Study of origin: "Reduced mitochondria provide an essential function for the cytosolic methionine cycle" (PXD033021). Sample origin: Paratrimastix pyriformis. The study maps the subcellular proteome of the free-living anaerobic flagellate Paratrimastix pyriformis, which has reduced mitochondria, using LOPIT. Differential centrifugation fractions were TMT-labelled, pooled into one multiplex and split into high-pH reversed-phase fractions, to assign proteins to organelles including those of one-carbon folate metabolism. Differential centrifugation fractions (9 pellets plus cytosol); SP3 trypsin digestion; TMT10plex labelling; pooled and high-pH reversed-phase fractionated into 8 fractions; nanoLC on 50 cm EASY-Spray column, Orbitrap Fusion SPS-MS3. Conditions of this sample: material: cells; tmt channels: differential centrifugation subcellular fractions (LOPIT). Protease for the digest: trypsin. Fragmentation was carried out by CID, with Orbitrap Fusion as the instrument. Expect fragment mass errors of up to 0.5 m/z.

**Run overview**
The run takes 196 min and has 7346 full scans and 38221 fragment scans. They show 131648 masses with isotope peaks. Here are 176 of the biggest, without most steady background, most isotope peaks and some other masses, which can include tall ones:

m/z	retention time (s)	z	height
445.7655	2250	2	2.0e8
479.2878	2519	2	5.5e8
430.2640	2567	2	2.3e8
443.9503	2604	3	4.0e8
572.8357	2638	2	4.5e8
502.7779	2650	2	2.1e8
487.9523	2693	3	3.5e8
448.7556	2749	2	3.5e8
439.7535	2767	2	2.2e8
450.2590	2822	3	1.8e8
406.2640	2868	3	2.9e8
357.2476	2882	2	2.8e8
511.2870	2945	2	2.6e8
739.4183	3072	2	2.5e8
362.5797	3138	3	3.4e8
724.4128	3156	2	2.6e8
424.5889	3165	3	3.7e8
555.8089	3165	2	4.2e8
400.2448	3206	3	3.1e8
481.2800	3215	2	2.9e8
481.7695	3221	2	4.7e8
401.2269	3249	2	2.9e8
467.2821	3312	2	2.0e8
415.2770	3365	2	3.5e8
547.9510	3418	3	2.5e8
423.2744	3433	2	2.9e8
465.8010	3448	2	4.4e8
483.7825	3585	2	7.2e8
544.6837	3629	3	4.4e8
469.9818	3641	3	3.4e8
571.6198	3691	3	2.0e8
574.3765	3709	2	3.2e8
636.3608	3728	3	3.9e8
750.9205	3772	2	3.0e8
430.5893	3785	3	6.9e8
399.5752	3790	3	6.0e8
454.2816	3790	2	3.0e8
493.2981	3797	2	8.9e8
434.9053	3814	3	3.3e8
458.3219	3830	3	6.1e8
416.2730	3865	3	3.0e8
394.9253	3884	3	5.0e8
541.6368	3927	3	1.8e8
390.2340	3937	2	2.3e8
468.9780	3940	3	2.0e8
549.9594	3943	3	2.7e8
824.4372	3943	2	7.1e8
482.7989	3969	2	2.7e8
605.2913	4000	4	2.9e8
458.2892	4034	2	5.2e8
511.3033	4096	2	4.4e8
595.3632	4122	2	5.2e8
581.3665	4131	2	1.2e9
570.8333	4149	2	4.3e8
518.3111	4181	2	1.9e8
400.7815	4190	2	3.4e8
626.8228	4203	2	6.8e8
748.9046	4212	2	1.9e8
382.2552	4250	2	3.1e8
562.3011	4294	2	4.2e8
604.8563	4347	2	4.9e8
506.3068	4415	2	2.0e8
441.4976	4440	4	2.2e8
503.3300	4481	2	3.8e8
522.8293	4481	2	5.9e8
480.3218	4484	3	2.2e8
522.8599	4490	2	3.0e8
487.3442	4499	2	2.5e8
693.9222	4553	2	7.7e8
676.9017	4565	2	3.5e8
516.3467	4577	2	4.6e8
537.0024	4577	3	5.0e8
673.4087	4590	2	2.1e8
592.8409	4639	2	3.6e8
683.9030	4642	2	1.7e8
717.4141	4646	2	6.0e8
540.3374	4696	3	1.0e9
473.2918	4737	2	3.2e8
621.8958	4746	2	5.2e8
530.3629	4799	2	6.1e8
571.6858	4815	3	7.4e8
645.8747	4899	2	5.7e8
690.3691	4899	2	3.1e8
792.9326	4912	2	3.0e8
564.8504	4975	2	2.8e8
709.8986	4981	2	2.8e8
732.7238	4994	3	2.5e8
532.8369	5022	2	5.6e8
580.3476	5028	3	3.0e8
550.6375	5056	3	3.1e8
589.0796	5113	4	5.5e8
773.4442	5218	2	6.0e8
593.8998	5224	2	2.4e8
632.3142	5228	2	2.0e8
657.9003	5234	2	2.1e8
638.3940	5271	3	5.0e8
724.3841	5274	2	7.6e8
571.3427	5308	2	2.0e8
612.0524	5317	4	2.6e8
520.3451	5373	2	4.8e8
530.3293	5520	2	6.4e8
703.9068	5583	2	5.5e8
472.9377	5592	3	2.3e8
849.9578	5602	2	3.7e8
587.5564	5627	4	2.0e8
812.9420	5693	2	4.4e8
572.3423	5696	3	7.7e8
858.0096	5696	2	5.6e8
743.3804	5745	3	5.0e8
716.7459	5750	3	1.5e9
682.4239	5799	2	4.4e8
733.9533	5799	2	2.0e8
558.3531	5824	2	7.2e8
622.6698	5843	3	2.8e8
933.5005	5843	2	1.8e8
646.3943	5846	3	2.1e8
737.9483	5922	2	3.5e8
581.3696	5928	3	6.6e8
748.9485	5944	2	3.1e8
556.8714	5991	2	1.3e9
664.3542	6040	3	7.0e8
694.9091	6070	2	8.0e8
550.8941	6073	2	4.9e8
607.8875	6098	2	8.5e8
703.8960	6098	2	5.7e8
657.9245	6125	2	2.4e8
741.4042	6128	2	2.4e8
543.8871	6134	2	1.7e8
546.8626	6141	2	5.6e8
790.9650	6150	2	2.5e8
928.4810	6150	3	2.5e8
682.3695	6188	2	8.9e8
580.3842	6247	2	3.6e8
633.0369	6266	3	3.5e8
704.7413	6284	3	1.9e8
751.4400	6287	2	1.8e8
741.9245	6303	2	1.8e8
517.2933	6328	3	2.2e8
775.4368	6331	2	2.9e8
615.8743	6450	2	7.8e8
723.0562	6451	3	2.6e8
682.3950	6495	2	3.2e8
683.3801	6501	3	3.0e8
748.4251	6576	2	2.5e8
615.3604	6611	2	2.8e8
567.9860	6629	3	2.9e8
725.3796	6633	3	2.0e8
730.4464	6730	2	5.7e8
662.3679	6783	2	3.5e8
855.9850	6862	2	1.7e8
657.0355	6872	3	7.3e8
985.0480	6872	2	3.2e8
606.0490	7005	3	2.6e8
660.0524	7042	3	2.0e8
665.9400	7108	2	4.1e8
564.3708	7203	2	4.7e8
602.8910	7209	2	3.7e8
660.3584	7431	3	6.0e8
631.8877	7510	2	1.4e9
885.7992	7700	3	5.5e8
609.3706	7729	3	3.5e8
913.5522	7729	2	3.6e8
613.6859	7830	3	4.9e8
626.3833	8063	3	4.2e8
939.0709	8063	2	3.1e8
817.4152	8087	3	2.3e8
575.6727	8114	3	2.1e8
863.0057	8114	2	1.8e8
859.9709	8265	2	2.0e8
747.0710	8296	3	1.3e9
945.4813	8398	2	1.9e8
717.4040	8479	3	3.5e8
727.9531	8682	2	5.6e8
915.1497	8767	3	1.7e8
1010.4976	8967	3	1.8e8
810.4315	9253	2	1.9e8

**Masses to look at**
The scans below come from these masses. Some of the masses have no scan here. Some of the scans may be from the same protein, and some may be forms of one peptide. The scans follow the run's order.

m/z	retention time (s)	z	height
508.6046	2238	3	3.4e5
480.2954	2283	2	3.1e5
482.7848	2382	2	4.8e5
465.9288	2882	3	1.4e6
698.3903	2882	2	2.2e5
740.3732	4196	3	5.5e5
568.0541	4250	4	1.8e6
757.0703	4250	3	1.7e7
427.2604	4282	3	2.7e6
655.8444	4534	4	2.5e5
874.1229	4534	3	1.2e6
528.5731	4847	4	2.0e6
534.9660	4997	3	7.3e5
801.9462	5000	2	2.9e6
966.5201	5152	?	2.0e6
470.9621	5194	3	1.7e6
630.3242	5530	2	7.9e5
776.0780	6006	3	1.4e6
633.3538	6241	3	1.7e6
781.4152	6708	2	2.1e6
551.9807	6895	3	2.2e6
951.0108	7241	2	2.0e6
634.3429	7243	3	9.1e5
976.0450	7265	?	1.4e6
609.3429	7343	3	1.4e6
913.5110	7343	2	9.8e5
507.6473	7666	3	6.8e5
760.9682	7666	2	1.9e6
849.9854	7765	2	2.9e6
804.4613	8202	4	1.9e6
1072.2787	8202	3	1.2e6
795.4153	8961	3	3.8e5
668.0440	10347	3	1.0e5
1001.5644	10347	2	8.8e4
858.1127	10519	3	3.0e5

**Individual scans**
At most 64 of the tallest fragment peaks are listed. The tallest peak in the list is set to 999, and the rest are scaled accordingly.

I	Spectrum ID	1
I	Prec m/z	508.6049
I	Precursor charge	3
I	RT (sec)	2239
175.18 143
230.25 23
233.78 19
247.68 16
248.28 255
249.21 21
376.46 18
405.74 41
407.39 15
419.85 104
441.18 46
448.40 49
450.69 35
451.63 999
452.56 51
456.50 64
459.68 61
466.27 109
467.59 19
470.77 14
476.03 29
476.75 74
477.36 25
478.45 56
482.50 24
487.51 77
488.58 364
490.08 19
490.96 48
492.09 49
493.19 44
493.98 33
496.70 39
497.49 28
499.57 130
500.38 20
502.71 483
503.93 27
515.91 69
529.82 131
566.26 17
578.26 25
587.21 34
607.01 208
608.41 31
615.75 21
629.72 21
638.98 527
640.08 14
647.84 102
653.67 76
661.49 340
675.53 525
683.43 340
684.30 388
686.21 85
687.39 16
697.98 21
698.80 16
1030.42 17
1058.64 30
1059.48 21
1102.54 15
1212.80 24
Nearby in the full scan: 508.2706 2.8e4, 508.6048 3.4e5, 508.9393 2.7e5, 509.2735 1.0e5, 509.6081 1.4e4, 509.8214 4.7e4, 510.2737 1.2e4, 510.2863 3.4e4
Fragment ions: none
First choice: not identified

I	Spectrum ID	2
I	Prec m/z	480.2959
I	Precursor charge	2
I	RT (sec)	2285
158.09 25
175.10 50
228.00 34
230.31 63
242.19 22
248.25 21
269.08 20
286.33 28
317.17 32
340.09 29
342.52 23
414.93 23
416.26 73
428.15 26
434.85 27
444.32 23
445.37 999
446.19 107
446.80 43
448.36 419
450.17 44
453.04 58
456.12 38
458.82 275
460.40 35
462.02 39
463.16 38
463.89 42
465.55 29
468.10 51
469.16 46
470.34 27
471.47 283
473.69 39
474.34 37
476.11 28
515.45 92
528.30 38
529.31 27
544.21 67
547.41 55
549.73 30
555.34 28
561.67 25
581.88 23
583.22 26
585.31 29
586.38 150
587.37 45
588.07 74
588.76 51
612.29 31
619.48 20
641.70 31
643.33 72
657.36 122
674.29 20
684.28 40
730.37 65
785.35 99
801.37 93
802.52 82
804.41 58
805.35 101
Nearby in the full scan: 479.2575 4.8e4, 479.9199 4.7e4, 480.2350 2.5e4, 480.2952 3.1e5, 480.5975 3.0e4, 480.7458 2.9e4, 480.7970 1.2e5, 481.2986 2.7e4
Fragment ions: 175.10 (y(1) +R), 445.37 (y(4) +AAQ), 544.21 (y(5) +V), 643.33 (y(6) +V), 317.17 (b(1) +[TMT6plex]-S), 416.26 (b(2) +V), 515.45 (b(3) +V), 586.38 (b(4) +A), 657.36 (b(5) +A), 785.35 (b(6) +Q), 158.09 (y(1)-17), 471.47 (precursor-18^2+), 446.19 (y(4) M+1), 587.37 (b(4) M+1)
First choice: [TMT6plex]-SVVAAQR (fairly high); [TMT6plex]-SGLGLQR (very low)
The fragments do not clearly separate these candidates.
Protein: Golgin 84 (PAPYR_6915, A0ABQ8UE72)

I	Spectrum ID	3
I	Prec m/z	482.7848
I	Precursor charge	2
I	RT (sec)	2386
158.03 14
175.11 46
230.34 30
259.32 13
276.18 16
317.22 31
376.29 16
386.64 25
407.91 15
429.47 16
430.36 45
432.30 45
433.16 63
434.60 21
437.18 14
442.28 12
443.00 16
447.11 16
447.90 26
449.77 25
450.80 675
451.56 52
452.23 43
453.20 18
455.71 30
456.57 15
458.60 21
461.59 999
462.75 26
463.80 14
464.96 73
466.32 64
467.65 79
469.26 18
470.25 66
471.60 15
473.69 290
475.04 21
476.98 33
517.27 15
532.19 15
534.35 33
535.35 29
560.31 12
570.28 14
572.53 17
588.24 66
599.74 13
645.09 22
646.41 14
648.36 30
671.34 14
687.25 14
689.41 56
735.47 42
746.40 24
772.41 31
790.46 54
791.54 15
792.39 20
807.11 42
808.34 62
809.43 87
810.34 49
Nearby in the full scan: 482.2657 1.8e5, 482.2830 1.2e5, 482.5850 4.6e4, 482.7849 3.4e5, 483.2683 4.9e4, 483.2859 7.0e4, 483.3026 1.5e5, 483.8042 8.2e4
Fragment ions: 175.11 (y(1) +R), 648.36 (y(6)), 317.22 (b(1) +[TMT6plex]-S), 689.41 (b(5)), 790.46 (b(6) +T), 772.41 (b(6)-18), 473.69 (precursor-18^2+), 791.54 (b(6) M+1)
First choice: [TMT6plex]-SLSATTR (high)
Protein: guanylate kinase (PAPYR_2132, A0ABQ8USY2)

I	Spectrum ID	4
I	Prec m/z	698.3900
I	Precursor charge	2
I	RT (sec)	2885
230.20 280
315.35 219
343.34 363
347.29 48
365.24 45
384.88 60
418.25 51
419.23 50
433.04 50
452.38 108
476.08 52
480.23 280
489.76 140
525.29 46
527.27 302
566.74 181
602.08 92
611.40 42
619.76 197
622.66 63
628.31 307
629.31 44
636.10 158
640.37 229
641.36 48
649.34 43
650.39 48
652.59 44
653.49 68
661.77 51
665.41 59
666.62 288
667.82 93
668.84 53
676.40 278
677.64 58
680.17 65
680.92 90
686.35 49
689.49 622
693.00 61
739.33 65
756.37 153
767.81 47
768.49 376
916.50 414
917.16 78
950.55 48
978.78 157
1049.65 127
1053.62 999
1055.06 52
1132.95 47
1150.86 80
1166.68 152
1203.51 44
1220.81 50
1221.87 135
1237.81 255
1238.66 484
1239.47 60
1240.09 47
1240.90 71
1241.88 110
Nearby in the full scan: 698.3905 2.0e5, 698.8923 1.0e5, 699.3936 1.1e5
Fragment ions: 347.29 (y(3) +TAR), 418.25 (y(4) +A), 628.31 (y(6) +PL), 756.37 (y(7) +Q), 916.50 (y(8) +C[Carbamidomethyl]), 1053.62 (y(9) +H), 527.27 (y(9)^2+), 343.34 (b(1) +[TMT6plex]-L), 480.23 (b(2) +H), 640.37 (b(3) +C[Carbamidomethyl]), 768.49 (b(4) +Q), 489.76 (b(6)^2+ +PL), 1049.65 (b(7) +A), 1221.87 (b(9) +TA), 315.35 (a(1)), 452.38 (a(2)), 689.49 (precursor-18^2+), 629.31 (y(6) M+1), 641.36 (b(3) M+1)
First choice: [TMT6plex]-LHC[Carbamidomethyl]QPLATAR (high)
Protein: Fibronectin type-III domain-containing protein (PAPYR_7668, A0ABQ8UGD9)

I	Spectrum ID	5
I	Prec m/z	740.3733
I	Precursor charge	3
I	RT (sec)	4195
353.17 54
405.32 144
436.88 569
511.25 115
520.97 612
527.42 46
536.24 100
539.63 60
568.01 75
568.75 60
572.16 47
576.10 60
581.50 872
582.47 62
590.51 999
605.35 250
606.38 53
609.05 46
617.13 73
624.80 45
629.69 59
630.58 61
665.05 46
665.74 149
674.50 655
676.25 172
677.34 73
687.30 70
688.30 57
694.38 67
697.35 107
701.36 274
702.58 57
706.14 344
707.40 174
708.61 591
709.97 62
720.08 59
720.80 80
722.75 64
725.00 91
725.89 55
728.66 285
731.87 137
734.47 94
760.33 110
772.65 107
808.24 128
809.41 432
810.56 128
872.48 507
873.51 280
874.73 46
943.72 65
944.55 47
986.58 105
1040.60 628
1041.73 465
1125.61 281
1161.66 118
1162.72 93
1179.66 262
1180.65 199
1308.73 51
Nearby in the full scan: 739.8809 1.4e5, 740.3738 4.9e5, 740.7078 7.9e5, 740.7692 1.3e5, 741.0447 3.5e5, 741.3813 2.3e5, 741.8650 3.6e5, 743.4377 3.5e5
Fragment ions: 605.35 (y(5)), 676.25 (y(6) +A), 872.48 (y(8) +PV), 436.88 (y(8)^2+), 1040.60 (y(10) +PA), 520.97 (y(10)^2+), 706.14 (y(14)^2+), 694.38 (b(4)), 809.41 (b(5) +D), 405.32 (b(5)^2+), 511.25 (b(7)^2+ +PD), 1179.66 (b(9) +GT), 590.51 (b(9)^2+), 674.50 (b(11)^2+ +PA), 772.65 (b(13)^2+ +PV), 808.24 (b(14)^2+ +A), 1161.66 (b(9)-18), 581.50 (b(9)-18^2+), 734.47 (precursor-18^3+), 810.56 (b(5) M+1), 873.51 (y(8) M+1), 1041.73 (y(10) M+1), 1162.72 (b(9)-18 M+1), 1180.65 (b(9) M+1)
First choice: [TMT6plex]-QHQADPDGTPAPVAPAFDR (high)
Protein: Sperm flagellar protein 2 (PAPYR_6105, A0ABQ8UKY8)

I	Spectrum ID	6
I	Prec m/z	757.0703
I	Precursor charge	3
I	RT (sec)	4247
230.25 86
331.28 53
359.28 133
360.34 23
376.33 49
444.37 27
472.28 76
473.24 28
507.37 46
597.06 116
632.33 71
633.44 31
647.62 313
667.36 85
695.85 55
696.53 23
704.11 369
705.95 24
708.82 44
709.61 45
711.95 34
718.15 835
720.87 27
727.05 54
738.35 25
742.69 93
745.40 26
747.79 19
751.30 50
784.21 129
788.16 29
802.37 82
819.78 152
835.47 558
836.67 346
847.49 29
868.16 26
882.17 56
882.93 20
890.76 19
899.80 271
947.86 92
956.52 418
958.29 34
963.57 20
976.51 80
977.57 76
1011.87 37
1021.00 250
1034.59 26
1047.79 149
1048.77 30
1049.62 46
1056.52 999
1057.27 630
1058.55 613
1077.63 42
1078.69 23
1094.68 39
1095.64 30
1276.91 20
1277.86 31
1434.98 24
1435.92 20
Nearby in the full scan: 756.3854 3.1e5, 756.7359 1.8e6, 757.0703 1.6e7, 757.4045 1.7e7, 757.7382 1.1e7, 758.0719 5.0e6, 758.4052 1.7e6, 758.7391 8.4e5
Fragment ions: 376.33 (y(1) +K[TMT6plex]), 507.37 (y(2) +M), 667.36 (y(3) +C[Carbamidomethyl]), 738.35 (y(4) +A), 835.47 (y(5) +P), 597.06 (y(6)^2+ +K[TMT6plex]), 647.62 (y(7)^2+ +T), 711.95 (y(8)^2+ +E), 784.21 (y(10)^2+ +GS), 819.78 (y(11)^2+ +A), 899.80 (y(12)^2+ +C[Carbamidomethyl]), 359.28 (b(1) +[TMT6plex]-E), 472.28 (b(2) +I), 632.33 (b(3) +C[Carbamidomethyl]), 847.49 (b(6) +AGS), 976.51 (b(7) +E), 1077.63 (b(8) +T), 718.15 (b(9)^2+ +K[TMT6plex]), 802.37 (b(11)^2+ +PA), 882.17 (b(12)^2+ +C[Carbamidomethyl]), 947.86 (b(13)^2+ +M), 331.28 (a(1)), 444.37 (a(2)), 360.34 (b(1) M+1), 473.24 (b(2) M+1), 633.44 (b(3) M+1), 836.67 (y(5) M+1), 1078.69 (b(8) M+1)
First choice: [TMT6plex]-EIC[Carbamidomethyl]AGSETK[TMT6plex]PAC[Carbamidomethyl]MK[TMT6plex] (high)
Protein: S1/P1 Nuclease (PAPYR_6817, A0ABQ8UEG6)

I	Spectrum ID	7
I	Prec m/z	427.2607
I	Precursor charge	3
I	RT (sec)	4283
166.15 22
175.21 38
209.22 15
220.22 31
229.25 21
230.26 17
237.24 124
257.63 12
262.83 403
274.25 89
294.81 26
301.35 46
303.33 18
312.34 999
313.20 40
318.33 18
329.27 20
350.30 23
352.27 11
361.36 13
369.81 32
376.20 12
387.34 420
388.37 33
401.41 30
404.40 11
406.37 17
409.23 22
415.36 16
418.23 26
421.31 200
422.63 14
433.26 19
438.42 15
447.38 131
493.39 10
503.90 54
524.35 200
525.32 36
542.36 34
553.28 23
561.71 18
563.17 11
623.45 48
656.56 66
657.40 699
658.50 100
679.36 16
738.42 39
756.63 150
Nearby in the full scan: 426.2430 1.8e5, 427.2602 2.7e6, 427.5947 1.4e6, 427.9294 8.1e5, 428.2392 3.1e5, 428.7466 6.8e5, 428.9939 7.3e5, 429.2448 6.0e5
Fragment ions: 175.21 (y(1) +R), 274.25 (y(2) +V), 387.34 (y(3) +L), 524.35 (y(4) +H), 262.83 (y(4)^2+), 623.45 (y(5) +V), 312.34 (y(5)^2+), 301.35 (b(1) +[TMT6plex]-A), 542.36 (b(3) +QI), 657.40 (b(4) +D), 756.63 (b(5) +V), 447.38 (b(6)^2+ +H), 503.90 (b(7)^2+ +L), 553.28 (b(8)^2+ +V), 401.41 (a(2)), 421.31 (precursor-18^3+), 388.37 (y(3) M+1), 658.50 (b(4) M+1)
First choice: [TMT6plex]-AQIDVHLVR (high)
Protein: Fibronectin type-III domain-containing protein (PAPYR_7668, A0ABQ8UGD9)

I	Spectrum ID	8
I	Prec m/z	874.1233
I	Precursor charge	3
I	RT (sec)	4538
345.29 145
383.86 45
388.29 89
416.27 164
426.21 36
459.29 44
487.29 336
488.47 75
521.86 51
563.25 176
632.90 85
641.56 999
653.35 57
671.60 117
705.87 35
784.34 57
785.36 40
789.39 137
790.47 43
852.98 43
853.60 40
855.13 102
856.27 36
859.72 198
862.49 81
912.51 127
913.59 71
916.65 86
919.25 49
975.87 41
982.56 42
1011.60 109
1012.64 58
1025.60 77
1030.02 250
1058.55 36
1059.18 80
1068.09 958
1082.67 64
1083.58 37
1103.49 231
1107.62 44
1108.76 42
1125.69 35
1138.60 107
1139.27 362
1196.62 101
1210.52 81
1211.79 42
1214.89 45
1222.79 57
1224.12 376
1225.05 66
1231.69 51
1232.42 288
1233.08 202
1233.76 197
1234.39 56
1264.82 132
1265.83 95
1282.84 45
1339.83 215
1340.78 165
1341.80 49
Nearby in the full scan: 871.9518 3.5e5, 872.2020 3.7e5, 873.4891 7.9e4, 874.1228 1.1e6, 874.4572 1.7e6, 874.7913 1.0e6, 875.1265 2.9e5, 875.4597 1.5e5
Fragment ions: 563.25 (y(5)), 789.39 (y(7) +PE), 521.86 (y(9)^2+ +PR), 641.56 (y(12)^2+ +PAA), 705.87 (y(13)^2+ +E), 855.13 (y(16)^2+ +VAQ), 919.25 (y(17)^2+ +Q), 1103.49 (y(21)^2+), 1138.60 (y(22)^2+ +A), 345.29 (b(1) +[TMT6plex]-D), 416.27 (b(2) +A), 487.29 (b(3) +A), 784.34 (b(6) +PSL), 912.51 (b(7) +Q), 1011.60 (b(8) +V), 1082.67 (b(9) +A), 1339.83 (b(11) +QE), 916.65 (b(16)^2+), 1030.02 (b(18)^2+ +PE), 1224.12 (b(22)^2+), 1025.60 (y(9)-17), 1058.55 (y(20)-18^2+), 653.35 (b(5)-18), 388.29 (a(2)), 459.29 (a(3)), 488.47 (b(3) M+1), 790.47 (y(7) M+1), 913.59 (b(7) M+1), 1012.64 (b(8) M+1), 1083.58 (b(9) M+1), 1340.78 (b(11) M+1)
First choice: [TMT6plex]-DAAPSLQVAQEPAAPRPETGTER (high)
Protein: Sperm flagellar protein 2 (PAPYR_6105, A0ABQ8UKY8)

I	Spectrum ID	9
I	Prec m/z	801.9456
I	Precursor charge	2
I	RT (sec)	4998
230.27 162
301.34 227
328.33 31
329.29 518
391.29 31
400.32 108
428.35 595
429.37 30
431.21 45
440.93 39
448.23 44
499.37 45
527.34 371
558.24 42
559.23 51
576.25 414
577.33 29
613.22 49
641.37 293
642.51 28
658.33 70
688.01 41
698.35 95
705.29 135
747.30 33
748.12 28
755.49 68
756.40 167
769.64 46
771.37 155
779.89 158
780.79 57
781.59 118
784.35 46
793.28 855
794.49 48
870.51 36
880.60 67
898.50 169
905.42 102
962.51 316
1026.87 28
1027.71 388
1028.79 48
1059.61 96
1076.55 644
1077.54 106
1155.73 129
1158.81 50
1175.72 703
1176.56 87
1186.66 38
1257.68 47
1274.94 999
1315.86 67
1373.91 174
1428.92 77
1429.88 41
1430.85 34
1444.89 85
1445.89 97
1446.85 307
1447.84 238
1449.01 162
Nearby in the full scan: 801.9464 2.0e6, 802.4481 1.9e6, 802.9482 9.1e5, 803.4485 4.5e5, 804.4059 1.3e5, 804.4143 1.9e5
Fragment ions: 448.23 (y(3) +C[Carbamidomethyl]LR), 576.25 (y(4) +Q), 705.29 (y(5) +E), 905.42 (y(7) +TV), 962.51 (y(8) +G), 1076.55 (y(9) +N), 1175.72 (y(10) +V), 1274.94 (y(11) +V), 329.29 (b(1) +[TMT6plex]-V), 428.35 (b(2) +V), 527.34 (b(3) +V), 641.37 (b(4) +N), 698.35 (b(5) +G), 898.50 (b(7) +TV), 1027.71 (b(8) +E), 1155.73 (b(9) +Q), 1315.86 (b(10) +C[Carbamidomethyl]), 1428.92 (b(11) +L), 431.21 (y(3)-17), 558.24 (y(4)-18), 559.23 (y(4)-17), 1059.61 (y(9)-17), 1257.68 (y(11)-17), 781.59 (b(6)-18), 880.60 (b(7)-18), 301.34 (a(1)), 400.32 (a(2)), 499.37 (a(3)), 870.51 (a(7)), 793.28 (precursor-18^2+), 429.37 (b(2) M+1), 577.33 (y(4) M+1), 642.51 (b(4) M+1), 1028.79 (b(8) M+1), 1077.54 (y(9) M+1), 1176.56 (y(10) M+1), 1429.88 (b(11) M+1)
First choice: [TMT6plex]-VVVNGTVEQC[Carbamidomethyl]LR (high)
Protein: guanylate kinase (PAPYR_2132, A0ABQ8USY2)

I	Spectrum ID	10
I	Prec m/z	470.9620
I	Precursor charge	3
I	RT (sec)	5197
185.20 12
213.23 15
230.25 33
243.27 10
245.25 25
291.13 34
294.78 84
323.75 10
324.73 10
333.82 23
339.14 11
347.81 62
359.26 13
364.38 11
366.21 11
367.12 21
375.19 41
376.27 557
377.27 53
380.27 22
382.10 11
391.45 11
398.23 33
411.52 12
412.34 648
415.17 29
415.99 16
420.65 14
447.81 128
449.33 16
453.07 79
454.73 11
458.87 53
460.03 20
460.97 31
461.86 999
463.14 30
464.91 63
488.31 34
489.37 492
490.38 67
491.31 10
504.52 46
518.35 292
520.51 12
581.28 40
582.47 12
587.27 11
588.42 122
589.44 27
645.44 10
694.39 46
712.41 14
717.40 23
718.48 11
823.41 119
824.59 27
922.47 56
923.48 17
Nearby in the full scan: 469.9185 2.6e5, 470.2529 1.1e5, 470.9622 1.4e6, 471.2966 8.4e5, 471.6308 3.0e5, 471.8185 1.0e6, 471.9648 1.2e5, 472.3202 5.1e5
Fragment ions: 376.27 (y(1) +K[TMT6plex]), 489.37 (y(2) +L), 245.25 (y(2)^2+), 588.42 (y(3) +V), 294.78 (y(3)^2+), 823.41 (b(5)), 412.34 (b(5)^2+), 922.47 (b(6) +V), 461.86 (b(6)^2+), 518.35 (b(7)^2+ +L), 377.27 (y(1) M+1), 490.38 (y(2) M+1), 589.44 (y(3) M+1), 824.59 (b(5) M+1), 923.48 (b(6) M+1)
First choice: [TMT6plex]-DHLIDVLK[TMT6plex] (medium)
Protein: G domain-containing protein (PAPYR_7805, A0ABQ8UDL3), if the peptide is right

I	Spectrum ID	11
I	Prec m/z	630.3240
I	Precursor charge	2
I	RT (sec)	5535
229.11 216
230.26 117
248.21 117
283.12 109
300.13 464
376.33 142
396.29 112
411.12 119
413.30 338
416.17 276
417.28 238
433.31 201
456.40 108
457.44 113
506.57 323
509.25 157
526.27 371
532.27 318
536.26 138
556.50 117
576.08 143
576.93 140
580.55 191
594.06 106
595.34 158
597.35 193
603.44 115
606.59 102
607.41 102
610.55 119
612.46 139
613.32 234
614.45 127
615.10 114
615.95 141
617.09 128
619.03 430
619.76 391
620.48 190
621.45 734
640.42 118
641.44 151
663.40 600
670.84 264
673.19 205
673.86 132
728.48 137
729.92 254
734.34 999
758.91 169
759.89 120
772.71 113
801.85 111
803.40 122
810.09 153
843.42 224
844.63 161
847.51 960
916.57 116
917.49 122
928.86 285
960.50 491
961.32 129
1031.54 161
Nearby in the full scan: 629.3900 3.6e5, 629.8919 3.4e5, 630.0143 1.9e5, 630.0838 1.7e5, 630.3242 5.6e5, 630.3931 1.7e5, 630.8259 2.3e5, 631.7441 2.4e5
Fragment ions: 417.28 (y(3) +LER), 532.27 (y(4) +D), 663.40 (y(5) +M), 734.34 (y(6) +A), 847.51 (y(7) +L), 960.50 (y(8) +L), 1031.54 (y(9) +A), 229.11 (b(2) +NN), 300.13 (b(3) +A), 413.30 (b(4) +L), 526.27 (b(5) +L), 597.35 (b(6) +A), 728.48 (b(7) +M), 843.42 (b(8) +D), 283.12 (b(3)-17), 396.29 (b(4)-17), 509.25 (b(5)-17), 621.45 (precursor-18^2+), 961.32 (y(8) M+1)
First choice: NNALLAMDLER (high)
Protein: Phospholipase D Z (PAPYR_10215, A0ABQ8UC61)

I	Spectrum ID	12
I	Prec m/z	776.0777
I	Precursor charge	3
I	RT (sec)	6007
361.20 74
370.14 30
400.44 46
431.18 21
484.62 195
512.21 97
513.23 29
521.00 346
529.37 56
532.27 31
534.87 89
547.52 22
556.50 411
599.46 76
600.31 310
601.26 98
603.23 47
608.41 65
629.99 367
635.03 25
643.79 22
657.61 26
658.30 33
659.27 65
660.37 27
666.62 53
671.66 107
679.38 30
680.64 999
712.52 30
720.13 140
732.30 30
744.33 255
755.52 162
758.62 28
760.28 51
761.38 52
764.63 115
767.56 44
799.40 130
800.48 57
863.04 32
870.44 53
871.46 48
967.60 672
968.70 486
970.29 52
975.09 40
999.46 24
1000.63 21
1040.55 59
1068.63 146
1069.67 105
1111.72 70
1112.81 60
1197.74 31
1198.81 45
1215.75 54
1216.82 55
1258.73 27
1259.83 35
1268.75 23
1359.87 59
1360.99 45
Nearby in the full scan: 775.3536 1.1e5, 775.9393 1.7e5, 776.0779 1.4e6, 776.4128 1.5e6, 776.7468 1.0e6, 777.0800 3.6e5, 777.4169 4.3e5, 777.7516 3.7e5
Fragment ions: 431.18 (y(4)), 532.27 (y(5) +T), 799.40 (y(8) +PVA), 870.44 (y(9) +A), 967.60 (y(10) +P), 484.62 (y(10)^2+), 1068.63 (y(11) +T), 534.87 (y(11)^2+), 1215.75 (y(12) +F), 608.41 (y(12)^2+), 643.79 (y(13)^2+ +A), 361.20 (b(1) +[TMT6plex]-M), 529.37 (b(3) +PA), 600.31 (b(4) +A), 1040.55 (b(9)), 521.00 (b(9)^2+), 1111.72 (b(10) +A), 556.50 (b(10)^2+), 1258.73 (b(11) +F), 629.99 (b(11)^2+), 680.64 (b(12)^2+ +T), 764.63 (b(14)^2+ +PA), 720.13 (b(13)-18^2+), 755.52 (b(14)-18^2+), 601.26 (b(4) M+1), 800.48 (y(8) M+1), 968.70 (y(10) M+1), 1069.67 (y(11) M+1), 1112.81 (b(10) M+1)
First choice: [TMT6plex]-MPAAPSGQAAFTPAPVATAQGR (high)
Protein: Fibronectin type-III domain-containing protein (PAPYR_7668, A0ABQ8UGD9)

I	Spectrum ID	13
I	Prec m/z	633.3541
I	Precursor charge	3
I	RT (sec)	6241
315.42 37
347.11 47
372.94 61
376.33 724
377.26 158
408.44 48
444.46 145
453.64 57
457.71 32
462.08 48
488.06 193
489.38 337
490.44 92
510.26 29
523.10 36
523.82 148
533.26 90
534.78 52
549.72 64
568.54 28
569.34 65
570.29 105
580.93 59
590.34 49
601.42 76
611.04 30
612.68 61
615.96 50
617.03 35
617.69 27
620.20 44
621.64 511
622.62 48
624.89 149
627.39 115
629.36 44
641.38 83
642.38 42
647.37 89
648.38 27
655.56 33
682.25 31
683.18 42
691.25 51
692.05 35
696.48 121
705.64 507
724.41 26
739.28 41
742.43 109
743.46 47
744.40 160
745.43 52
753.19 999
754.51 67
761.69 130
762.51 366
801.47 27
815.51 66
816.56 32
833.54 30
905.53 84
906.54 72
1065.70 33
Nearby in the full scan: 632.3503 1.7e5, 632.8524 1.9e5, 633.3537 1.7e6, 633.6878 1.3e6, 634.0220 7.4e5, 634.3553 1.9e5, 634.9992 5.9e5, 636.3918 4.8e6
Fragment ions: 376.33 (y(1) +K[TMT6plex]), 489.38 (y(2) +I), 590.34 (y(3) +T), 647.37 (y(4) +G), 762.51 (y(5) +D), 833.54 (y(6) +A), 641.38 (b(4)), 742.43 (b(5) +T), 905.53 (b(6) +Y), 1065.70 (b(7) +C[Carbamidomethyl]), 533.26 (b(7)^2+), 705.64 (b(11)^2+), 761.69 (b(12)^2+ +I), 744.40 (y(5)-18), 815.51 (y(6)-18), 724.41 (b(5)-18), 444.46 (b(6)-18^2+), 696.48 (b(11)-18^2+), 753.19 (b(12)-18^2+), 627.39 (precursor-18^3+), 377.26 (y(1) M+1), 490.44 (y(2) M+1), 642.38 (b(4) M+1), 648.38 (y(4) M+1), 743.46 (b(5) M+1), 816.56 (y(6)-18 M+1)
First choice: [TMT6plex]-NLIATYC[Carbamidomethyl]ADGTIK[TMT6plex] (high)
Protein: WD40 repeat-containing protein SMU1 (PAPYR_6118, A0ABQ8UKC7)

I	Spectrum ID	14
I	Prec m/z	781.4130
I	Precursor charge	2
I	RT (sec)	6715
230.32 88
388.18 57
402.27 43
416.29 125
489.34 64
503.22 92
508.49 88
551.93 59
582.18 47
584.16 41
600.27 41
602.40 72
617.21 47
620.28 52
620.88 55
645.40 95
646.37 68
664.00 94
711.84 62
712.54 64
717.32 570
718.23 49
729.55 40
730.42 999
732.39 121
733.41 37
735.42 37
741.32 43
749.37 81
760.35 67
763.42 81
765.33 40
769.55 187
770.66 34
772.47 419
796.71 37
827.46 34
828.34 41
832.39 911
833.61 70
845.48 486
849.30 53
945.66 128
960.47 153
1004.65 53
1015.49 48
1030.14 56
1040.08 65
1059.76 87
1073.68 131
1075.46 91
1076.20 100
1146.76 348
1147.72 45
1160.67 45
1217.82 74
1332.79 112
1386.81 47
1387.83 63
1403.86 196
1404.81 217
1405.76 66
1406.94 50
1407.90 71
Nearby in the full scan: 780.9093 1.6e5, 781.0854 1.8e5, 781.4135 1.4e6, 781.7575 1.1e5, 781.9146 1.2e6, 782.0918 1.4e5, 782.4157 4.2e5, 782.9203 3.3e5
Fragment ions: 402.27 (y(4)), 489.34 (y(5) +S), 730.42 (y(7) +LQ), 845.48 (y(8) +D), 960.47 (y(9) +D), 1059.76 (y(10) +V), 1146.76 (y(11) +S), 416.29 (b(1) +[TMT6plex]-W), 503.22 (b(2) +S), 602.40 (b(3) +V), 717.32 (b(4) +D), 832.39 (b(5) +D), 945.66 (b(6) +L), 1073.68 (b(7) +Q), 1160.67 (b(8) +S), 1217.82 (b(9) +G), 1387.83 (b(11) +LG), 600.27 (y(6)-17), 712.54 (y(7)-18), 827.46 (y(8)-18), 388.18 (a(1)), 772.47 (precursor-18^2+), 718.23 (b(4) M+1), 1147.72 (y(11) M+1)
First choice: [TMT6plex]-WSVDDLQSGLGR (high)
Protein: Fibronectin type-III domain-containing protein (PAPYR_7668, A0ABQ8UGD9)

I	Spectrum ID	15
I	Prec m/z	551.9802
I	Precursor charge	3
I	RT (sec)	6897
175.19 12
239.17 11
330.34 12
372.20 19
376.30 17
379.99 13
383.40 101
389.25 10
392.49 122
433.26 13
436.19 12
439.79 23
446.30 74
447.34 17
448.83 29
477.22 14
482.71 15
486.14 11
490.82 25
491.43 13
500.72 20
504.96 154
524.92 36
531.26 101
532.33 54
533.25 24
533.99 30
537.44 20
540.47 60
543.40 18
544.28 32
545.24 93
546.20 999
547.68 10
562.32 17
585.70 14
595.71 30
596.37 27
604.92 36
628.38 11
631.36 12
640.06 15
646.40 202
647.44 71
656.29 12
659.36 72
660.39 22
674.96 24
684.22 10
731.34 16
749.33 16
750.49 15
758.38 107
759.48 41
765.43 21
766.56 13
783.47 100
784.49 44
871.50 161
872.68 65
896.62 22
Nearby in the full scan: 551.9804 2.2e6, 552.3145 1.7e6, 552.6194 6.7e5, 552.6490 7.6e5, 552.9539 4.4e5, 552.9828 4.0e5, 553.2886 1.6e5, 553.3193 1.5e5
Fragment ions: 446.30 (y(4)), 545.24 (y(5) +V), 646.40 (y(6) +T), 783.47 (y(7) +H), 392.49 (y(7)^2+), 896.62 (y(8) +L), 448.83 (y(8)^2+), 531.26 (b(2) +[TMT6plex]-WD), 659.36 (b(3) +Q), 758.38 (b(4) +V), 871.50 (b(5) +L), 504.96 (b(6)^2+ +H), 604.92 (b(8)^2+ +TV), 765.43 (y(7)-18), 383.40 (y(7)-18^2+), 439.79 (y(8)-18^2+), 674.96 (b(10)-18^2+), 546.20 (precursor-18^3+), 447.34 (y(4) M+1), 647.44 (y(6) M+1), 660.39 (b(3) M+1), 759.48 (b(4) M+1), 766.56 (y(7)-18 M+1), 784.49 (y(7) M+1), 872.68 (b(5) M+1)
First choice: [TMT6plex]-WDQVLHTVGTLR (high)
Protein: WD40 repeat-containing protein SMU1 (PAPYR_6118, A0ABQ8UKC7)

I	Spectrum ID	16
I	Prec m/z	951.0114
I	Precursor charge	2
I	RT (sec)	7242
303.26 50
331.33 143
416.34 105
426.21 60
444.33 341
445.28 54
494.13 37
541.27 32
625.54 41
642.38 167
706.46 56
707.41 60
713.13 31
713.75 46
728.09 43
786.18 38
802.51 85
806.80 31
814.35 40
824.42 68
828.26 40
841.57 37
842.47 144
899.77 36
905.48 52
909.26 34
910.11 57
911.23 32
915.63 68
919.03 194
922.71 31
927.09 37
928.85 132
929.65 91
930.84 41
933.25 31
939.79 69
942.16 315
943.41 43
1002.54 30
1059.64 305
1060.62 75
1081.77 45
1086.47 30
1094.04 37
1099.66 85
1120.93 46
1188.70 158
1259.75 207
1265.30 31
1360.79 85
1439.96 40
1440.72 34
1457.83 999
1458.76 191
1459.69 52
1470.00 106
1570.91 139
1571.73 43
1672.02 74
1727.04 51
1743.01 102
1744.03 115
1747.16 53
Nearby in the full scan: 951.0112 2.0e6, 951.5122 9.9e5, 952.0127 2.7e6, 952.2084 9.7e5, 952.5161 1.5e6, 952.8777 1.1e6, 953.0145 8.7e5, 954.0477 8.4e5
Fragment ions: 642.38 (y(5)), 802.51 (y(6) +C[Carbamidomethyl]), 915.63 (y(7) +L), 1002.54 (y(8) +S), 1059.64 (y(9) +G), 1188.70 (y(10) +E), 1360.79 (y(12) +TA), 1457.83 (y(13) +P), 1570.91 (y(14) +L), 786.18 (y(14)^2+), 331.33 (b(1) +[TMT6plex]-T), 444.33 (b(2) +L), 842.47 (b(6)), 1099.66 (b(9) +GSL), 1470.00 (b(12) +C[Carbamidomethyl]PL), 1727.04 (b(14) +WA), 1081.77 (b(9)-18), 303.26 (a(1)), 416.34 (a(2)), 1259.75 (y(11) or b(10)), 942.16 (precursor-18^2+), 445.28 (b(2) M+1), 1060.62 (y(9) M+1), 1458.76 (y(13) M+1), 1571.73 (y(14) M+1)
First choice: [TMT6plex]-TLPTAEGSLC[Carbamidomethyl]PLWAR (high)
Protein: Fibronectin type-III domain-containing protein (PAPYR_7668, A0ABQ8UGD9)

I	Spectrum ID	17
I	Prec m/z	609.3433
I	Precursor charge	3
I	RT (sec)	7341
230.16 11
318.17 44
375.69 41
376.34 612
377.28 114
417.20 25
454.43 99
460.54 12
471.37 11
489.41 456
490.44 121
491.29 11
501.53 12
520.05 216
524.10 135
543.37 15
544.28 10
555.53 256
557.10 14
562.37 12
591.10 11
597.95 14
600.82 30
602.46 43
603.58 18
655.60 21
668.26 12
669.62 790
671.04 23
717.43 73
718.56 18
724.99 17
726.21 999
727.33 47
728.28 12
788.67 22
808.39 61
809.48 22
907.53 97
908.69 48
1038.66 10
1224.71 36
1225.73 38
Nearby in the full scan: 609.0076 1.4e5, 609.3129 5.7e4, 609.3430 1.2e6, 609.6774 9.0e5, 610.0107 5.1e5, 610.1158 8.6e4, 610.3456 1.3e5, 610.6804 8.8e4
Fragment ions: 376.34 (y(1) +K[TMT6plex]), 489.41 (y(2) +I), 602.46 (y(3) +L), 788.67 (y(5) +AD), 808.39 (b(5)), 907.53 (b(6) +V), 454.43 (b(6)^2+), 1038.66 (b(7) +M), 520.05 (b(7)^2+), 555.53 (b(8)^2+ +A), 1224.71 (b(9) +D), 669.62 (b(10)^2+ +L), 726.21 (b(11)^2+ +I), 600.82 (y(9)-18^2+), 377.28 (y(1) M+1), 490.44 (y(2) M+1), 603.58 (y(3) M+1), 809.48 (b(5) M+1), 908.69 (b(6) M+1)
First choice: [TMT6plex]-YQSAEVMADLIK[TMT6plex] (high)
Protein: Deoxyadenosine kinase (PAPYR_3257, A0ABQ8UN59)

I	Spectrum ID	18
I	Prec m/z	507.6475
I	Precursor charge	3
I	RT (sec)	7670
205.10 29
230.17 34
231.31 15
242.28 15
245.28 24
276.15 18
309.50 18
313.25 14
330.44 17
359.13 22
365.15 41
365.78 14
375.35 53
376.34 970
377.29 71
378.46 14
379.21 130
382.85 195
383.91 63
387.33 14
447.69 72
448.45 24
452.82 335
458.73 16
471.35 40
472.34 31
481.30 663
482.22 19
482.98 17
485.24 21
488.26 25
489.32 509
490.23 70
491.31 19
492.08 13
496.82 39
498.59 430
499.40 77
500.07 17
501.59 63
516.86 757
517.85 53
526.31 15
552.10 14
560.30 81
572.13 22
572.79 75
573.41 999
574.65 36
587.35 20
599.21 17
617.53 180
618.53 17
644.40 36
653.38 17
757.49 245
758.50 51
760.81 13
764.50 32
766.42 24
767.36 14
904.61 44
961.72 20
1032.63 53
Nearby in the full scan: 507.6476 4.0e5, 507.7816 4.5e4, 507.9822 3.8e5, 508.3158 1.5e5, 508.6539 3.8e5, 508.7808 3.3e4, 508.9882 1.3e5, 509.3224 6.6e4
Fragment ions: 376.34 (y(1) +K[TMT6plex]), 489.32 (y(2) +L), 245.28 (y(2)^2+), 560.30 (y(3) +A), 617.53 (y(4) +G), 764.50 (y(5) +F), 382.85 (y(5)^2+), 587.35 (b(3) +[TMT6plex]-M[Oxidation]PL), 644.40 (b(4) +G), 757.49 (b(5) +I), 379.21 (b(5)^2+), 904.61 (b(6) +F), 452.82 (b(6)^2+), 961.72 (b(7) +G), 481.30 (b(7)^2+), 1032.63 (b(8) +A), 516.86 (b(8)^2+), 490.23 (y(2) M+1), 618.53 (y(4) M+1), 758.50 (b(5) M+1)
First choice: [TMT6plex]-M[Oxidation]PLGIFGALK[TMT6plex] (high)
Protein: S1/P1 Nuclease (PAPYR_6817, A0ABQ8UEG6)

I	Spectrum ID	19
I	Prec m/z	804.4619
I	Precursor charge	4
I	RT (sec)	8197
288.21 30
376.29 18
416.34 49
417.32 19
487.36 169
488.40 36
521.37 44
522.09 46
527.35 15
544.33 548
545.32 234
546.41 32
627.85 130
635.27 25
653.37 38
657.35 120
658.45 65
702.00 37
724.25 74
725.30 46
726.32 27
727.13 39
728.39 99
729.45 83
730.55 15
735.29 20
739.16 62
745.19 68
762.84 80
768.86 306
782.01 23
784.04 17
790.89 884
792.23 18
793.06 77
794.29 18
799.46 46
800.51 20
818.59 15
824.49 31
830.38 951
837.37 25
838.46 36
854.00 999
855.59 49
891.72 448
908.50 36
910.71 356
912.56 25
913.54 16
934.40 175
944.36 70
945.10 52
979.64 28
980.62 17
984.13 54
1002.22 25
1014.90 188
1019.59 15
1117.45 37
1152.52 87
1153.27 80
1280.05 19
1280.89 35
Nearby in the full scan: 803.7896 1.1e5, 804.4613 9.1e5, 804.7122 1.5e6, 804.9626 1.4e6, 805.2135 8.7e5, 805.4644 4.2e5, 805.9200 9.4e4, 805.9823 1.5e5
Fragment ions: 288.21 (y(2) +LR), 416.34 (y(3) +Q), 487.36 (y(4) +A), 544.33 (y(5) +G), 657.35 (y(6) +L), 728.39 (y(7) +A), 799.46 (y(8) +A), 912.56 (y(9) +L), 521.37 (b(5)^2+), 627.85 (b(7)^2+ +PD), 790.89 (b(10)^2+ +PTQ), 1152.52 (b(17)^2+), 417.32 (y(3) M+1), 488.40 (y(4) M+1), 545.32 (y(5) M+1), 658.45 (y(6) M+1), 800.51 (y(8) M+1), 913.54 (y(9) M+1)
First choice: [TMT6plex]-IVQNK[TMT6plex]PDPTQPPIDTEALAALGAQLR (high)
Protein: Phospholipase D Z (PAPYR_10215, A0ABQ8UC61)

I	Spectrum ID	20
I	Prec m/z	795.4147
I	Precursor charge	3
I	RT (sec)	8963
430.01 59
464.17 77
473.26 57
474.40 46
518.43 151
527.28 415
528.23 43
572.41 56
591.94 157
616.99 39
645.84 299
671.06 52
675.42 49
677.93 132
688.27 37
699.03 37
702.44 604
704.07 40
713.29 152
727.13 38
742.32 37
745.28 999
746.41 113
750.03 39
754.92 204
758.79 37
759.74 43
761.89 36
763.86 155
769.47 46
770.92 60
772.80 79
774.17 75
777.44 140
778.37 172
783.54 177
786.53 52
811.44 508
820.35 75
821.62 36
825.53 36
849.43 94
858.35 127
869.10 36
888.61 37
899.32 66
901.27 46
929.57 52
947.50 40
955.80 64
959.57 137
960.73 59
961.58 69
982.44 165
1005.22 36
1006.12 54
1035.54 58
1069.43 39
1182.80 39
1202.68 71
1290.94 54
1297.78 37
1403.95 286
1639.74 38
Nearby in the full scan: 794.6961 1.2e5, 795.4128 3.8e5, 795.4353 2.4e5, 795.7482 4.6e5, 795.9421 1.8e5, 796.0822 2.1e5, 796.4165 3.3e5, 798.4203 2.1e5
Fragment ions: 464.17 (y(3) +EC[Carbamidomethyl]R), 745.28 (y(6) +PAL), 858.35 (y(7) +L), 959.57 (y(8) +T), 1202.68 (y(11) +DGA), 675.42 (y(12)^2+ +F), 929.57 (y(16)^2+), 527.28 (b(3) +[TMT6plex]-SPL), 849.43 (b(6) +PPQ), 1035.54 (b(7) +W), 518.43 (b(7)^2+), 591.94 (b(8)^2+ +F), 677.93 (b(10)^2+ +DG), 713.29 (b(11)^2+ +A), 763.86 (b(12)^2+ +T), 1639.74 (b(13) +L), 820.35 (b(13)^2+), 869.10 (b(14)^2+ +P), 754.92 (b(12)-18^2+), 811.44 (b(13)-18^2+), 528.23 (b(3) M+1), 746.41 (y(6) M+1), 960.73 (y(8) M+1)
First choice: [TMT6plex]-SPLPPQWFDGATLPALEC[Carbamidomethyl]R (high)
Protein: Fibronectin type-III domain-containing protein (PAPYR_7668, A0ABQ8UGD9)

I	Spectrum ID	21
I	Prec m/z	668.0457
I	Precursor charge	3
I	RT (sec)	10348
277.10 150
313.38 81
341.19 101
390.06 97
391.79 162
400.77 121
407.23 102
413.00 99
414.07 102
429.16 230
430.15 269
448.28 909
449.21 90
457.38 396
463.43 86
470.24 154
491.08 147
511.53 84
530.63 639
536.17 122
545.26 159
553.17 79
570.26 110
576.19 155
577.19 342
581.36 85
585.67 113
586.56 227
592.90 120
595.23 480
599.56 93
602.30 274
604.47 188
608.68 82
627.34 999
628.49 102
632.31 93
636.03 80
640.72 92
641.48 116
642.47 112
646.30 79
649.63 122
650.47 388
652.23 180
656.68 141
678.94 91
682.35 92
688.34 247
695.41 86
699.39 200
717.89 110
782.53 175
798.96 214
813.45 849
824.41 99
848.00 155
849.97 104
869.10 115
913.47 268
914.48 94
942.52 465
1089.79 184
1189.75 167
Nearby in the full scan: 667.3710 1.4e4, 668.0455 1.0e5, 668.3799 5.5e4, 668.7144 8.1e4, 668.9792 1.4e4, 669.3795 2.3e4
Fragment ions: 627.34 (y(5)), 813.45 (y(6) +W), 942.52 (y(7) +E), 545.26 (y(8)^2+ +F), 602.30 (y(9)^2+ +L), 652.23 (y(10)^2+ +T), 699.39 (b(5)), 913.47 (b(7) +TL), 457.38 (b(7)^2+), 1189.75 (b(9) +FE), 595.23 (b(9)^2+), 688.34 (b(10)^2+ +W), 849.97 (b(13)^2+ +PLL), 782.53 (b(6)-18), 448.28 (b(7)-18^2+), 530.63 (b(8)^2+ or y(4)), 586.56 (b(4) or b(9)-18^2+), 628.49 (y(5) M+1), 914.48 (b(7) M+1)
First choice: [TMT6plex]-EVAGLTLFEWPLLER (high)
Protein: Uncharacterized protein (PAPYR_5370, A0ABQ8UJ60)

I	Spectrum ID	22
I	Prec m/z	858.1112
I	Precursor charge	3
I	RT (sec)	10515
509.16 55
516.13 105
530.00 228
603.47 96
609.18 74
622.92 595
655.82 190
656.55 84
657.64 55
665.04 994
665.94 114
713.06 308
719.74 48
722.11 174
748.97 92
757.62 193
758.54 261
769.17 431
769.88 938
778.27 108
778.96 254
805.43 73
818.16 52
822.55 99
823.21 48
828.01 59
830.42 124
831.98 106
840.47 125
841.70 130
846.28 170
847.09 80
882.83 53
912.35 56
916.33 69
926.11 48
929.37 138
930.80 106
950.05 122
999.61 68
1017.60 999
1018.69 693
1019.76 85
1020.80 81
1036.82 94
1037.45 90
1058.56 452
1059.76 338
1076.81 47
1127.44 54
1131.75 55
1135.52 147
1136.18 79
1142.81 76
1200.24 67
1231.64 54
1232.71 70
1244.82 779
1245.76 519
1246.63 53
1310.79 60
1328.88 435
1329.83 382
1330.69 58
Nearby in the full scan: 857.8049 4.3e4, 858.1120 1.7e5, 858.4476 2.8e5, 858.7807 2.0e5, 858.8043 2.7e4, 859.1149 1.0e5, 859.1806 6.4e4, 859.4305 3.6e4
Fragment ions: 516.13 (y(4)), 805.43 (y(7) +MSA), 1017.60 (y(9) +PD), 1231.64 (y(11) +TL), 1328.88 (y(12) +P), 665.04 (y(12)^2+), 822.55 (y(14)^2+ +EW), 830.42 (b(6)), 530.00 (b(8)^2+ +VE), 1244.82 (b(9) +W), 722.11 (b(11)^2+ +PT), 778.27 (b(12)^2+ +L), 950.05 (b(15)^2+ +PDM), 999.61 (y(9)-18), 1310.79 (y(12)-18), 748.97 (y(13)-18^2+), 713.06 (b(11)-18^2+), 818.16 (b(13)-18^2+), 1076.81 (b(18)-18^2+), 929.37 (b(7) or y(16)^2+), 1018.69 (y(9) M+1), 1245.76 (b(9) M+1), 1329.83 (y(12) M+1)
First choice: [TMT6plex]-EVGLSDVEWPTLPDMSALLDR (fairly high)
Protein: Uncharacterized protein (PAPYR_9106, A0ABQ8U998)

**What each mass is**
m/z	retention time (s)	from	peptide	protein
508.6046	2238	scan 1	unknown	-
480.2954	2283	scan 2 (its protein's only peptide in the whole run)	[TMT6plex]-SVVAAQR	Golgin 84 (A0ABQ8UE72) (rests on one peptide)
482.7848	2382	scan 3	[TMT6plex]-SLSATTR	guanylate kinase (A0ABQ8USY2)
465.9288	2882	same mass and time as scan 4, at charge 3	[TMT6plex]-LHC[Carbamidomethyl]QPLATAR	Fibronectin type-III domain-containing protein (A0ABQ8UGD9)
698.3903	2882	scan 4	[TMT6plex]-LHC[Carbamidomethyl]QPLATAR	Fibronectin type-III domain-containing protein (A0ABQ8UGD9)
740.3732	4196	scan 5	[TMT6plex]-QHQADPDGTPAPVAPAFDR	Sperm flagellar protein 2 (A0ABQ8UKY8)
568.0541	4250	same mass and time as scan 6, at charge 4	[TMT6plex]-EIC[Carbamidomethyl]AGSETK[TMT6plex]PAC[Carbamidomethyl]MK[TMT6plex]	S1/P1 Nuclease (A0ABQ8UEG6)
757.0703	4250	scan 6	[TMT6plex]-EIC[Carbamidomethyl]AGSETK[TMT6plex]PAC[Carbamidomethyl]MK[TMT6plex]	S1/P1 Nuclease (A0ABQ8UEG6)
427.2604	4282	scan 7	[TMT6plex]-AQIDVHLVR	Fibronectin type-III domain-containing protein (A0ABQ8UGD9)
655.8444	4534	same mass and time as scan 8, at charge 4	[TMT6plex]-DAAPSLQVAQEPAAPRPETGTER	Sperm flagellar protein 2 (A0ABQ8UKY8)
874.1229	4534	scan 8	[TMT6plex]-DAAPSLQVAQEPAAPRPETGTER	Sperm flagellar protein 2 (A0ABQ8UKY8)
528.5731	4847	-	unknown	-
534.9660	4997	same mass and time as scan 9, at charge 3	[TMT6plex]-VVVNGTVEQC[Carbamidomethyl]LR	guanylate kinase (A0ABQ8USY2)
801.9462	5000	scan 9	[TMT6plex]-VVVNGTVEQC[Carbamidomethyl]LR	guanylate kinase (A0ABQ8USY2)
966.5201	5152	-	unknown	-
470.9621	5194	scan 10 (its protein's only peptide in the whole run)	[TMT6plex]-DHLIDVLK[TMT6plex] (uncertain)	G domain-containing protein (A0ABQ8UDL3), if the peptide is right (rests on one peptide)
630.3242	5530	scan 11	NNALLAMDLER	Phospholipase D Z (A0ABQ8UC61)
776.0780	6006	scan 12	[TMT6plex]-MPAAPSGQAAFTPAPVATAQGR	Fibronectin type-III domain-containing protein (A0ABQ8UGD9)
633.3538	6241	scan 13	[TMT6plex]-NLIATYC[Carbamidomethyl]ADGTIK[TMT6plex]	WD40 repeat-containing protein SMU1 (A0ABQ8UKC7)
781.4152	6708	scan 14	[TMT6plex]-WSVDDLQSGLGR	Fibronectin type-III domain-containing protein (A0ABQ8UGD9)
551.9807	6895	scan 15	[TMT6plex]-WDQVLHTVGTLR	WD40 repeat-containing protein SMU1 (A0ABQ8UKC7)
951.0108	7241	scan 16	[TMT6plex]-TLPTAEGSLC[Carbamidomethyl]PLWAR	Fibronectin type-III domain-containing protein (A0ABQ8UGD9)
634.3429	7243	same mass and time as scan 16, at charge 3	[TMT6plex]-TLPTAEGSLC[Carbamidomethyl]PLWAR	Fibronectin type-III domain-containing protein (A0ABQ8UGD9)
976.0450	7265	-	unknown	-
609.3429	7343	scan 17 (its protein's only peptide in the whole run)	[TMT6plex]-YQSAEVMADLIK[TMT6plex]	Deoxyadenosine kinase (A0ABQ8UN59) (rests on one peptide)
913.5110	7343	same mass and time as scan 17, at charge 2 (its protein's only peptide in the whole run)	[TMT6plex]-YQSAEVMADLIK[TMT6plex]	Deoxyadenosine kinase (A0ABQ8UN59) (rests on one peptide)
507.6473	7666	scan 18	[TMT6plex]-M[Oxidation]PLGIFGALK[TMT6plex]	S1/P1 Nuclease (A0ABQ8UEG6)
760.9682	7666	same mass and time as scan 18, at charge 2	[TMT6plex]-M[Oxidation]PLGIFGALK[TMT6plex]	S1/P1 Nuclease (A0ABQ8UEG6)
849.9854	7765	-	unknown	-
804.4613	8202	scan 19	[TMT6plex]-IVQNK[TMT6plex]PDPTQPPIDTEALAALGAQLR	Phospholipase D Z (A0ABQ8UC61)
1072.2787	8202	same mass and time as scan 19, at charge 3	[TMT6plex]-IVQNK[TMT6plex]PDPTQPPIDTEALAALGAQLR	Phospholipase D Z (A0ABQ8UC61)
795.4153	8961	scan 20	[TMT6plex]-SPLPPQWFDGATLPALEC[Carbamidomethyl]R	Fibronectin type-III domain-containing protein (A0ABQ8UGD9)
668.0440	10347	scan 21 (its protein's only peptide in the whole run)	[TMT6plex]-EVAGLTLFEWPLLER	Uncharacterized protein (A0ABQ8UJ60) (rests on one peptide)
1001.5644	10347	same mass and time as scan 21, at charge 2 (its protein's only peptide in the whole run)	[TMT6plex]-EVAGLTLFEWPLLER	Uncharacterized protein (A0ABQ8UJ60) (rests on one peptide)
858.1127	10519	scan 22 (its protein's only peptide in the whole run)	[TMT6plex]-EVGLSDVEWPTLPDMSALLDR	Uncharacterized protein (A0ABQ8U998) (rests on one peptide)

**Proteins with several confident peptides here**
- Scans 3 and 9: 2 peptides of guanylate kinase (PAPYR_2132, A0ABQ8USY2). These scans cover residues 72-78 and 205-216 of its 229 residues.
- Scans 4, 7, 12, 14, 16 and 20: 6 peptides of Fibronectin type-III domain-containing protein (PAPYR_7668, A0ABQ8UGD9). These scans cover residues 246-255, 361-369, 532-543, 976-997, 1054-1072 and 1249-1263 of its 1288 residues.
- Scans 5 and 8: 2 peptides of Sperm flagellar protein 2 (PAPYR_6105, A0ABQ8UKY8). These scans cover residues 1413-1431 and 1960-1982 of its 1987 residues.
- Scans 6 and 18: 2 peptides of S1/P1 Nuclease (PAPYR_6817, A0ABQ8UEG6). These scans cover residues 107-116 and 196-209 of its 387 residues.
- Scans 11 and 19: 2 peptides of Phospholipase D Z (PAPYR_10215, A0ABQ8UC61). These scans cover residues 550-575 and 623-633 of its 2165 residues.
- Scans 13 and 15: 2 peptides of WD40 repeat-containing protein SMU1 (PAPYR_6118, A0ABQ8UKC7). These scans cover residues 99-110 and 573-585 of its 591 residues.